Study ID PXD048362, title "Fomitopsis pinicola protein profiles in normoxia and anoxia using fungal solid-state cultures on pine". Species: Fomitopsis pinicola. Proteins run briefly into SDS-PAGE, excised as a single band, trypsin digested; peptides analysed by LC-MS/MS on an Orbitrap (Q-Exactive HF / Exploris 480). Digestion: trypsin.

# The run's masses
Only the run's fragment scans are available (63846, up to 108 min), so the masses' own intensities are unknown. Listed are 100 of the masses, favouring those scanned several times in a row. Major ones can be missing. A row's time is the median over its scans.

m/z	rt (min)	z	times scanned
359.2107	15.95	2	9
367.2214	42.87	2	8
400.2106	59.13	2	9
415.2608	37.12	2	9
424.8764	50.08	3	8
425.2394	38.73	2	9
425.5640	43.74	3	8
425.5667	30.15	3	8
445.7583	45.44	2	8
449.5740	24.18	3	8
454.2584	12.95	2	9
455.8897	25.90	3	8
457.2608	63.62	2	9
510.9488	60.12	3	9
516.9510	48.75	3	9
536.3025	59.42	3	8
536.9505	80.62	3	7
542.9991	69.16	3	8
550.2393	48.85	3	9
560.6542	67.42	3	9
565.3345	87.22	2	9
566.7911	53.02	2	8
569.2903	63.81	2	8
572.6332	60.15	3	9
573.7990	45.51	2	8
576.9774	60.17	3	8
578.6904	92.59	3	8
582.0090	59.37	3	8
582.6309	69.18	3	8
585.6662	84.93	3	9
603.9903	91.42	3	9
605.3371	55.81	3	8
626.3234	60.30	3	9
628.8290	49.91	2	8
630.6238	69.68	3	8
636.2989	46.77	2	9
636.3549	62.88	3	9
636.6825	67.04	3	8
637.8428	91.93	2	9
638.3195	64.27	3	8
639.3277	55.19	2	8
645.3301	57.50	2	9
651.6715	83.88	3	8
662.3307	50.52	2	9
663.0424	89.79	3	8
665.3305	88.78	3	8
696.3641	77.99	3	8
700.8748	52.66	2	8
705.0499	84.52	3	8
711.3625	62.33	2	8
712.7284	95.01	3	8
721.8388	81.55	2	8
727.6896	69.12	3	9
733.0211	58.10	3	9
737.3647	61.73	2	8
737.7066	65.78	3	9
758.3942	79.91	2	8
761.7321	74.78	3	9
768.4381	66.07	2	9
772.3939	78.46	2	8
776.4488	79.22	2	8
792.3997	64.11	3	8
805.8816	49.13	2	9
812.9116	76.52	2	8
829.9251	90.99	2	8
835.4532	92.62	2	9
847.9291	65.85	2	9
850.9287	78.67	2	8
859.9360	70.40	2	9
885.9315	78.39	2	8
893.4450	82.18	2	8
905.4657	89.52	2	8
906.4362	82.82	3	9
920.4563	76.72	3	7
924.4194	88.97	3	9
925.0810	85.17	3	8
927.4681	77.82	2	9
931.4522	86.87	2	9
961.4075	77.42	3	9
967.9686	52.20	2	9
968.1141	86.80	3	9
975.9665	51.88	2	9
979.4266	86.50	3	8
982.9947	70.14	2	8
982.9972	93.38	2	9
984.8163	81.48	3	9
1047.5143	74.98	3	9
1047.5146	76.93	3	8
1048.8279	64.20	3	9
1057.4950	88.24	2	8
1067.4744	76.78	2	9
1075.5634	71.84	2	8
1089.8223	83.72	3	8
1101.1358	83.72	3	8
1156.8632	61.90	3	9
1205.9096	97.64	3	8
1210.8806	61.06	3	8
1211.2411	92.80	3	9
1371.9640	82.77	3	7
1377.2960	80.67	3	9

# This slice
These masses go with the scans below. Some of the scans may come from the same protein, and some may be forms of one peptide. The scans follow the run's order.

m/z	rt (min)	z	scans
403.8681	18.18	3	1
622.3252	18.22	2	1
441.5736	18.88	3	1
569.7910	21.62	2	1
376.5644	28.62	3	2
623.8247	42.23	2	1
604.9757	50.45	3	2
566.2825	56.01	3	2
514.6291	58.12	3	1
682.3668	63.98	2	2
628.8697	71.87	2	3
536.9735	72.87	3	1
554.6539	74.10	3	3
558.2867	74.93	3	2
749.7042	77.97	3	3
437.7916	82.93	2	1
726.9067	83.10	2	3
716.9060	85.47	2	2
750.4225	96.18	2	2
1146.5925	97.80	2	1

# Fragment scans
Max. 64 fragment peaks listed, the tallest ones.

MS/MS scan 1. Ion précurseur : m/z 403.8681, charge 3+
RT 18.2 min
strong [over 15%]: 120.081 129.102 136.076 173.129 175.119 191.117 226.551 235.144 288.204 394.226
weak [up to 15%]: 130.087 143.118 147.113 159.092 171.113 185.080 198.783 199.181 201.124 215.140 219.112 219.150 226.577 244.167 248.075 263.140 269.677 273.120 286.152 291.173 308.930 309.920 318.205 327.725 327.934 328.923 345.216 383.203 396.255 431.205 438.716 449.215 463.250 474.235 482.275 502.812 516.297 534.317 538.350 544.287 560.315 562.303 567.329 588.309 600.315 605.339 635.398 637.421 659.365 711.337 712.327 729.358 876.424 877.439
Assigned peaks:
  120.081 immonium F
  129.102 y1-H2O
  130.087 y1-NH3
  136.076 immonium Y
  147.113 y1
  235.144 a2
  263.140 b2
  438.716 y7^2
  463.250 y4
  474.235 y8^2
  600.315 y5
  712.327 y6-NH3
  729.358 y6
  876.424 y7
Top candidate: YVAFEHTNTK
Estimated confidence: high

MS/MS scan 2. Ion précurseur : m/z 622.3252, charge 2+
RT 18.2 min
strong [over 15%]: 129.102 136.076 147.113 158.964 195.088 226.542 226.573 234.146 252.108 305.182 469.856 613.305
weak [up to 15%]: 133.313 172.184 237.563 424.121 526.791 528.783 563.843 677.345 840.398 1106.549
Assigned peaks:
  129.102 y1-H2O
  136.076 immonium Y
  147.113 y1
  195.088 b2
  234.146 y2
  252.108 b3
  305.182 y3
  677.345 b8
  840.398 b9
Top candidate: HGGPVAASYVASK
Estimated confidence: high

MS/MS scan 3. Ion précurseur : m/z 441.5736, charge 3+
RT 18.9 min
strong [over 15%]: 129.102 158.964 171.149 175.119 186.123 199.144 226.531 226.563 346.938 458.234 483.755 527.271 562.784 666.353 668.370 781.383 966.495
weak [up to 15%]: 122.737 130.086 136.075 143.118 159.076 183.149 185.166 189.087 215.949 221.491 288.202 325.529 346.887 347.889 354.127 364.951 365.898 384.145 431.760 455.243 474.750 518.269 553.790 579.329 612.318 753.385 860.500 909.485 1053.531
Assigned peaks:
  136.075 immonium Y
  159.076 AS internal
  171.149 a2
  175.119 y1
  186.123 GK internal
  199.144 b2
  288.202 y2
  455.243 y7^2
  474.750 y8-H2O^2
  483.755 y8^2
  518.269 y9-H2O^2
  527.271 y9^2
  553.790 y10-H2O^2
  562.784 y10^2
  579.329 y4
  612.318 y11^2
  666.353 y5
  781.383 y6
  909.485 y7
  966.495 y8
  1053.531 y9
Top candidate: VVASGKDSYQLR
Estimated confidence: high

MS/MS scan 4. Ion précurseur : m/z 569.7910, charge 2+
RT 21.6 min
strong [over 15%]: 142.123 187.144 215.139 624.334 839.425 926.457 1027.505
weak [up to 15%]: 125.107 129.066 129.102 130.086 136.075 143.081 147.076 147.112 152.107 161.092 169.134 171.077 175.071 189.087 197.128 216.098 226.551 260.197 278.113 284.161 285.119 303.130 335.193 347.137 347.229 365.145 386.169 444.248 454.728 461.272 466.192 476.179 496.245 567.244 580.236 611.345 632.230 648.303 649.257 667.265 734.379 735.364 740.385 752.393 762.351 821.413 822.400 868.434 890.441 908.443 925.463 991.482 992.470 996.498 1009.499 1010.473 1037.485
Assigned peaks:
  129.102 y1-H2O
  130.086 y1-NH3
  136.075 immonium Y
  143.081 b2
  147.112 y1
  335.193 y3
  454.728 y9-NH3^2
  611.345 y5
  740.385 y6
  868.434 y8
  908.443 y9-NH3
  925.463 y9
  992.470 b11
  996.498 y10
Top candidate: AAAGGAEYISTK
Estimated confidence: fairly high

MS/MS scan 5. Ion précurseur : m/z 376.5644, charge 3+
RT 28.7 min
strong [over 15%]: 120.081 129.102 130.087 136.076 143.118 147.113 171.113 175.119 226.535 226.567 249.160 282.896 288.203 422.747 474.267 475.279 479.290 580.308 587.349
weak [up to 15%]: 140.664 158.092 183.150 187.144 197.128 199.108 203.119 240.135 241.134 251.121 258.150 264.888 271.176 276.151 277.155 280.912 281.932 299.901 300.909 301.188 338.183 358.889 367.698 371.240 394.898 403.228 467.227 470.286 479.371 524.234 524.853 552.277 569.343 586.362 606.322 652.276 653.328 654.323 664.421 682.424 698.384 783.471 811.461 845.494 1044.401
Assigned peaks:
  129.102 y1-H2O
  130.087 y1-NH3
  143.118 a2
  147.113 y1
  171.113 b2
  258.150 y2-H2O
  271.176 b5^2
  276.151 y2
  371.240 LTR internal
  422.747 y7^2
  470.286 y8-H2O^2
  479.290 y8^2
  587.349 y5
Top candidate: GLLTRPLTEK
Estimated confidence: high

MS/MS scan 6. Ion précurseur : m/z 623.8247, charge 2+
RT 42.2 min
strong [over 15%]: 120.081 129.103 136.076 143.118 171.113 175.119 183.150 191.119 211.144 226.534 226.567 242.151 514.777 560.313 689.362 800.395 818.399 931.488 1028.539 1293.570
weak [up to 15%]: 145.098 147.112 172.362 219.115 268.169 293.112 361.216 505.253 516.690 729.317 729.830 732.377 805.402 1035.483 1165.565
Assigned peaks:
  120.081 immonium F
  175.119 y1
  191.119 a2
  219.115 b2
  361.216 y3
  514.777 y9^2
  560.313 y5
  689.362 y6
  800.395 y7-H2O
  818.399 y7
  931.488 y8
  1028.539 y9
Top candidate: FAPIEEAQVSR
Estimated confidence: high
Probably co-isolated: AVAGIYEETEDGKGSWR (3+, m/z 623.30): b2 171.113, b3 242.151, y4 505.253, y7 805.402, y9 1035.483, y11 1293.570

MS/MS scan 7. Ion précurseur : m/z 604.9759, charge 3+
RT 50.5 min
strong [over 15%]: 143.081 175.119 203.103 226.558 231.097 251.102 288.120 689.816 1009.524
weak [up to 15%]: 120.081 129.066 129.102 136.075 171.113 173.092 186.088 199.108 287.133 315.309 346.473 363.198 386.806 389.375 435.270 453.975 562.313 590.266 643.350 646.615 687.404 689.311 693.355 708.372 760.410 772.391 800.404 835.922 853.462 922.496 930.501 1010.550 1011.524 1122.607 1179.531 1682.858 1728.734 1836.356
Assigned peaks:
  120.081 immonium F
  136.075 immonium Y
  143.081 b2
  175.119 y1
  186.088 AGG internal
  435.270 y3
  643.350 y10^2
  689.816 b14^2
  693.355 y5
  800.404 y14^2
  835.922 y15^2
  922.496 y7
  1009.524 y8
  1122.607 y9
Top candidate: AAAGGAEYISTKEELFR
Estimated confidence: high

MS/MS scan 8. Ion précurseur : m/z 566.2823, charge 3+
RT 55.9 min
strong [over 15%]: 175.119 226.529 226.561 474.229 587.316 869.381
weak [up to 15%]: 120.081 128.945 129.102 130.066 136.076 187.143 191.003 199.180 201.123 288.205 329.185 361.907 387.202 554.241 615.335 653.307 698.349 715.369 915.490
Assigned peaks:
  175.119 y1
  387.202 y3
  474.229 y4
  554.241 b5
  587.316 y5
  653.307 b6
  698.349 y6-NH3
  715.369 y6
  869.381 b8
Top candidate: AHMDVVTDLQLSPDR
Estimated confidence: high

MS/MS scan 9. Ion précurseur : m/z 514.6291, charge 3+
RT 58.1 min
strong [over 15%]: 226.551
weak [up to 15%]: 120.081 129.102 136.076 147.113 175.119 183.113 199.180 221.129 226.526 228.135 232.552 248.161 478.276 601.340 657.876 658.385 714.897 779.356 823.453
Assigned peaks:
  129.102 y1-H2O
  147.113 y1
  228.135 b2
  248.161 y2
  478.276 y4
  601.340 y10^2
  657.876 y11^2
  714.897 y12^2
Top candidate: LNLPREELVVMTK
Estimated confidence: high

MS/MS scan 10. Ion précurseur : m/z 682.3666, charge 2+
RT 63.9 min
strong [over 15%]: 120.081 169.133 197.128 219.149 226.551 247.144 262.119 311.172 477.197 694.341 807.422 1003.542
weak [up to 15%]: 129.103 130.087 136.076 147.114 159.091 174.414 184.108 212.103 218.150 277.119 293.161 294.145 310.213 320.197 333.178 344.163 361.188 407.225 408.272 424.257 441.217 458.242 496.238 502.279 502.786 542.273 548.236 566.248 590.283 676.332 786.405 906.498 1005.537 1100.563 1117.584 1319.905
Assigned peaks:
  120.081 immonium F
  129.103 y1-H2O
  130.087 y1-NH3
  136.076 immonium Y
  147.114 y1
  169.133 PV-CO internal
  184.108 NP-CO internal
  197.128 PV internal
  212.103 NP internal
  218.150 y2
  219.149 a2
  247.144 b2
  262.119 FN internal
  310.213 PVL internal
  311.172 NPV internal
  333.178 y3
  344.163 b3-NH3
  361.188 b3
  424.257 NPVL internal
  441.217 b4-NH3
  458.242 b4
  477.197 PTYD internal
  496.238 y4
  502.279 y9^2
  548.236 PTYDA internal
  676.332 y6-H2O
  694.341 y6
  807.422 y7
  906.498 y8
  1003.542 y9
  1100.563 y10-NH3
  1117.584 y10
Top candidate: VFNPVLPTYDAK
Estimated confidence: high

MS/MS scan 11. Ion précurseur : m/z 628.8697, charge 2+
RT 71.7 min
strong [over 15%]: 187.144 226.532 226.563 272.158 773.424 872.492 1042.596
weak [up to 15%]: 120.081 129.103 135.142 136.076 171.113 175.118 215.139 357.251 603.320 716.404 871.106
Assigned peaks:
  171.113 LG internal
  175.118 y1
  187.144 a2
  215.139 b2
  272.158 b3
  603.320 y6
  716.404 y7
  773.424 y8
  872.492 y9
  1042.596 y11
Top candidate: TLGLVGLGNLGSR
Estimated confidence: high

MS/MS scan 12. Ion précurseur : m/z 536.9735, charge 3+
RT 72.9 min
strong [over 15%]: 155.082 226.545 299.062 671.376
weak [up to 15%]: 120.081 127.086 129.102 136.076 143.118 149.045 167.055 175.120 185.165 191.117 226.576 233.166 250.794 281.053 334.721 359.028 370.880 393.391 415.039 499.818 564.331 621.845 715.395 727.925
Assigned peaks:
  127.086 a2
  155.082 b2
  175.120 y1
  564.331 y10^2
  621.845 y11^2
  671.376 y12^2
  727.925 y13^2
Top candidate: GPIVDEGALVDVLRR
Estimated confidence: fairly high

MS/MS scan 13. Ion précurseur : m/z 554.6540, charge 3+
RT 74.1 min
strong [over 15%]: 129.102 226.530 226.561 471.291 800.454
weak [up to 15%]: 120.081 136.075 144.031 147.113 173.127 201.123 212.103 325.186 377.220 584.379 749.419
Assigned peaks:
  120.081 immonium F
  129.102 y1-H2O
  147.113 y1
  325.186 LPN internal
  377.220 b3
  471.291 y4
  584.379 y5
  749.419 b7
  800.454 y7
Top candidate: TKFTASLLDTLPNLK
Estimated confidence: fairly high

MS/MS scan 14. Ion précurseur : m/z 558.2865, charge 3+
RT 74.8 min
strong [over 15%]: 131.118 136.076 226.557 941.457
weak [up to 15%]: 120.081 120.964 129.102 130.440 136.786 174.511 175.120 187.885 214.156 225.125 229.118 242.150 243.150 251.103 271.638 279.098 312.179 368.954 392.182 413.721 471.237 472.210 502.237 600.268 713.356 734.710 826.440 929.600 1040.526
Assigned peaks:
  136.076 immonium Y
  175.120 y1
  214.156 a2
  225.125 b2-NH3
  229.118 LD internal
  242.150 b2
  251.103 DY-CO internal
  279.098 DY internal
  312.179 y2
  392.182 LDY internal
  413.721 y6^2
  471.237 y7^2
  472.210 y3
  600.268 y4
  713.356 y5
  826.440 y6
  941.457 y7
  1040.526 y8
Top candidate: LQLDYVDLLQC(cam)HR
Estimated confidence: high

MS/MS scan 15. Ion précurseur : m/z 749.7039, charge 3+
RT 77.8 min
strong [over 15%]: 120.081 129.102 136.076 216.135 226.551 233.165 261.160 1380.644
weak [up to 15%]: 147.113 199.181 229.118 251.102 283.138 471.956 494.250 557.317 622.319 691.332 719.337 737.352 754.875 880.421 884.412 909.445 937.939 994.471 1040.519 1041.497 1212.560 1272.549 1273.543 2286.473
Assigned peaks:
  120.081 immonium F
  129.102 y1-H2O
  136.076 immonium Y
  147.113 y1
  216.135 SK internal
  229.118 ID internal
  233.165 a2
  251.102 YS internal
  261.160 b2
  622.319 y6
  719.337 y7-H2O
  737.352 y7
  754.875 y15^2
  884.412 y8
  1040.519 y10
  1212.560 y12
  1380.644 y14
Top candidate: FIIDYSKPAGDGVFDGAAFEK
Estimated confidence: fairly high

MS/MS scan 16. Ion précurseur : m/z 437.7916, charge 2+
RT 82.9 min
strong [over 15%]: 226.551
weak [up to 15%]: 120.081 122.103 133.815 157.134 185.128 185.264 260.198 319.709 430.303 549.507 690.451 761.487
Assigned peaks:
  120.081 immonium F
  157.134 a2
  185.128 b2
  260.198 y2
  430.303 y4
  690.451 y6
  761.487 y7
Top candidate: LAFLGLLK
Estimated confidence: high

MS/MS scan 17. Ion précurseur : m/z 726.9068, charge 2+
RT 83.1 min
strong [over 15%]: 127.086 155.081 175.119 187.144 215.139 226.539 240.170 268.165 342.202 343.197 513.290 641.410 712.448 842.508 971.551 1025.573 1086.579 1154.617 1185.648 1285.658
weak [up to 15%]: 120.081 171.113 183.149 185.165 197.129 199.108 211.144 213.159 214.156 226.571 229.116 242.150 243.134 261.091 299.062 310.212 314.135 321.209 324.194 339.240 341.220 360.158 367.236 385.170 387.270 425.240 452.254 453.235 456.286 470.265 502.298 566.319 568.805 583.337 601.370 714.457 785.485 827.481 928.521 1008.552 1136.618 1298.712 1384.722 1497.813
Assigned peaks:
  127.086 a2
  155.081 b2
  175.119 y1
  240.170 a3
  242.150 GAL internal
  268.165 b3
  310.212 PIV internal
  339.240 a4
  341.220 GALV internal
  367.236 b4
  387.270 y3
  425.240 PIVD internal
  502.298 y4
  601.370 y5
  714.457 y6
  785.485 y7
  842.508 y8
  971.551 y9
  1086.579 y10
  1185.648 y11
Top candidate: GPIVDEGALVDVLR
Estimated confidence: high
Probably co-isolated: TIQLVELVMEPTDAPGALKR (3+, m/z 727.74): b2 215.139, b3 343.197, y6 641.410, y7 712.448, y9 928.521, y10 1025.573, y11 1154.617, y12 1285.658, y13 1384.722, y14 1497.813

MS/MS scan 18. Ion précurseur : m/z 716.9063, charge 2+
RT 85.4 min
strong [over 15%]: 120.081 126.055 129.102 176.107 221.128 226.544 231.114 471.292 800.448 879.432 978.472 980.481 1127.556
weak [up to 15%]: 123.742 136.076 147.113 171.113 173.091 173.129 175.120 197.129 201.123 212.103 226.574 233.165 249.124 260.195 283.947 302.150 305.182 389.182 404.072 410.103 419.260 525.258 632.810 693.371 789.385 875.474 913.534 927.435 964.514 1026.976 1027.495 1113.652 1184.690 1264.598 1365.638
Against scan 13, this peptide measures about 229.14 Da lighter. The peaks in common include scan 13's y1, y4 and y7.
Assigned peaks:
  120.081 immonium F
  129.102 y1-H2O
  147.113 y1
  221.128 a2
  231.114 b2-H2O
  249.124 b2
  260.195 y2
  302.150 b3-H2O
  389.182 b4-H2O
  471.292 y4
  800.448 y7
  913.534 y8
  1113.652 y10
  1184.690 y11
Top candidate: FTASLLDTLPNLK
Estimated confidence: high

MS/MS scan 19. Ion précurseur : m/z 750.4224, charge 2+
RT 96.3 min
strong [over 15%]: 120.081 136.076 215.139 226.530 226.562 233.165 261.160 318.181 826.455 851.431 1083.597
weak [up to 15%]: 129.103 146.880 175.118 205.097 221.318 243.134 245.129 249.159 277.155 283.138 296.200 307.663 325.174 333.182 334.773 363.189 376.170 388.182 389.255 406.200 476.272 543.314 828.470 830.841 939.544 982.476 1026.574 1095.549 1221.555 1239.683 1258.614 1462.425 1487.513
Assigned peaks:
  120.081 immonium F
  175.118 y1
  205.097 FG internal
  233.165 a2
  261.160 b2
  318.181 b3
  826.455 y7
  939.544 y8
  1026.574 y9
  1083.597 y10
  1239.683 y12
Top candidate: LFGVGSIPWSPLAR
Estimated confidence: high
Probably co-isolated: EIYLMPFMISEK (2+, m/z 750.88): b2 243.134, y3 363.189, b3 406.200, y4 476.272, y7 851.431, y8 982.476, y10 1258.614

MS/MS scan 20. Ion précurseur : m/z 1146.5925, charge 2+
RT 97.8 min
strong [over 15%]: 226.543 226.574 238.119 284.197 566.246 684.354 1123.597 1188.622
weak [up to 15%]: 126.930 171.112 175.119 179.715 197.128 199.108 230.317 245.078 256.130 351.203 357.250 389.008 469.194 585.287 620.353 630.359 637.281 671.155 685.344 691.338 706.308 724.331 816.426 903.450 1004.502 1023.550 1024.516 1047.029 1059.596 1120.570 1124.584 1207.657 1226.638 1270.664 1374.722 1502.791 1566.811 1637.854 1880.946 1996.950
Assigned peaks:
  171.112 b2
  284.197 b3
  357.250 y3
  630.359 y5
  816.426 y7
  903.450 y8
  1004.502 y9
  1188.622 y11
  1270.664 b12-H2O
  1374.722 y13
  1502.791 y14
Top candidate: VAILDDYQSVALTSADWSPLK
Estimated confidence: high

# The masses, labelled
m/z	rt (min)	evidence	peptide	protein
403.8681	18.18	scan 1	YVAFEHTNTK	D-isomer specific 2-hydroxyacid dehydrogenase NAD-binding domain-containing protein (S8EL00)
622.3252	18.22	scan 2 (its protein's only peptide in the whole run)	HGGPVAASYVASK	NAD-binding protein (S8DQX0) (rests on one peptide)
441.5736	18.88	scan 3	VVASGKDSYQLR	Ribosomal protein L22e (S8FSM4)
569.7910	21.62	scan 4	AAAGGAEYISTK	D-isomer specific 2-hydroxyacid dehydrogenase NAD-binding domain-containing protein (S8EL00)
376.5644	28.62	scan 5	GLLTRPLTEK	NADP-dependent oxidoreductase domain-containing protein (S8EYW1)
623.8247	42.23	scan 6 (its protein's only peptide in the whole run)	FAPIEEAQVSR	Thiamine thiazole synthase (A0A165TNW5) (rests on one peptide)
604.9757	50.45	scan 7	AAAGGAEYISTKEELFR	D-isomer specific 2-hydroxyacid dehydrogenase NAD-binding domain-containing protein (S8EL00)
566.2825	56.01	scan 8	AHMDVVTDLQLSPDR	TIF34
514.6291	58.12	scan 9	LNLPREELVVMTK	NADP-dependent oxidoreductase domain-containing protein (S8EYW1)
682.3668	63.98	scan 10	VFNPVLPTYDAK	NADP-dependent oxidoreductase domain-containing protein (S8EYW1)
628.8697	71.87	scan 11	TLGLVGLGNLGSR	D-isomer specific 2-hydroxyacid dehydrogenase NAD-binding domain-containing protein (S8EL00)
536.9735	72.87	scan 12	GPIVDEGALVDVLRR	D-isomer specific 2-hydroxyacid dehydrogenase NAD-binding domain-containing protein (S8EL00)
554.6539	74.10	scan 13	TKFTASLLDTLPNLK	D-isomer specific 2-hydroxyacid dehydrogenase NAD-binding domain-containing protein (S8EL00)
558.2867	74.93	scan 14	LQLDYVDLLQC(cam)HR	NADP-dependent oxidoreductase domain-containing protein (S8EYW1)
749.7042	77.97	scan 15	FIIDYSKPAGDGVFDGAAFEK	Ribosomal protein L22e (S8FSM4)
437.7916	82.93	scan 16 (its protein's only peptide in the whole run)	LAFLGLLK	FAD/NAD(P)-binding domain-containing protein (A0A165M7A7) (rests on one peptide)
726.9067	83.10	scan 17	GPIVDEGALVDVLR	D-isomer specific 2-hydroxyacid dehydrogenase NAD-binding domain-containing protein (S8EL00)
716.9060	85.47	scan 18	FTASLLDTLPNLK	D-isomer specific 2-hydroxyacid dehydrogenase NAD-binding domain-containing protein (S8EL00)
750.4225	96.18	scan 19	LFGVGSIPWSPLAR	NADP-dependent oxidoreductase domain-containing protein (S8EYW1)
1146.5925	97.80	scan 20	VAILDDYQSVALTSADWSPLK	D-isomer specific 2-hydroxyacid dehydrogenase NAD-binding domain-containing protein (S8EL00)

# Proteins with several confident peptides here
- Scans 1, 4, 7, 11, 12, 13, 17, 18 and 20: 9 peptides of D-isomer specific 2-hydroxyacid dehydrogenase NAD-binding domain-containing protein (FOMPIDRAFT_51222, S8EL00, Fomitopsis schrenkii). These scans cover residues 9-29, 64-78, 126-135, 153-165, 189-205 and 244-258 of its 305 residues.
- Scans 3 and 15: 2 peptides of Ribosomal protein L22e (FOMPIDRAFT_1140590, S8FSM4, Fomitopsis schrenkii). These scans cover residues 16-36 and 97-108 of its 122 residues.
- Scans 5, 9, 10, 14 and 19: 5 peptides of NADP-dependent oxidoreductase domain-containing protein (FOMPIDRAFT_1054845, S8EYW1, Fomitopsis schrenkii). These scans cover residues 83-107, 142-154 and 229-252 of its 347 residues.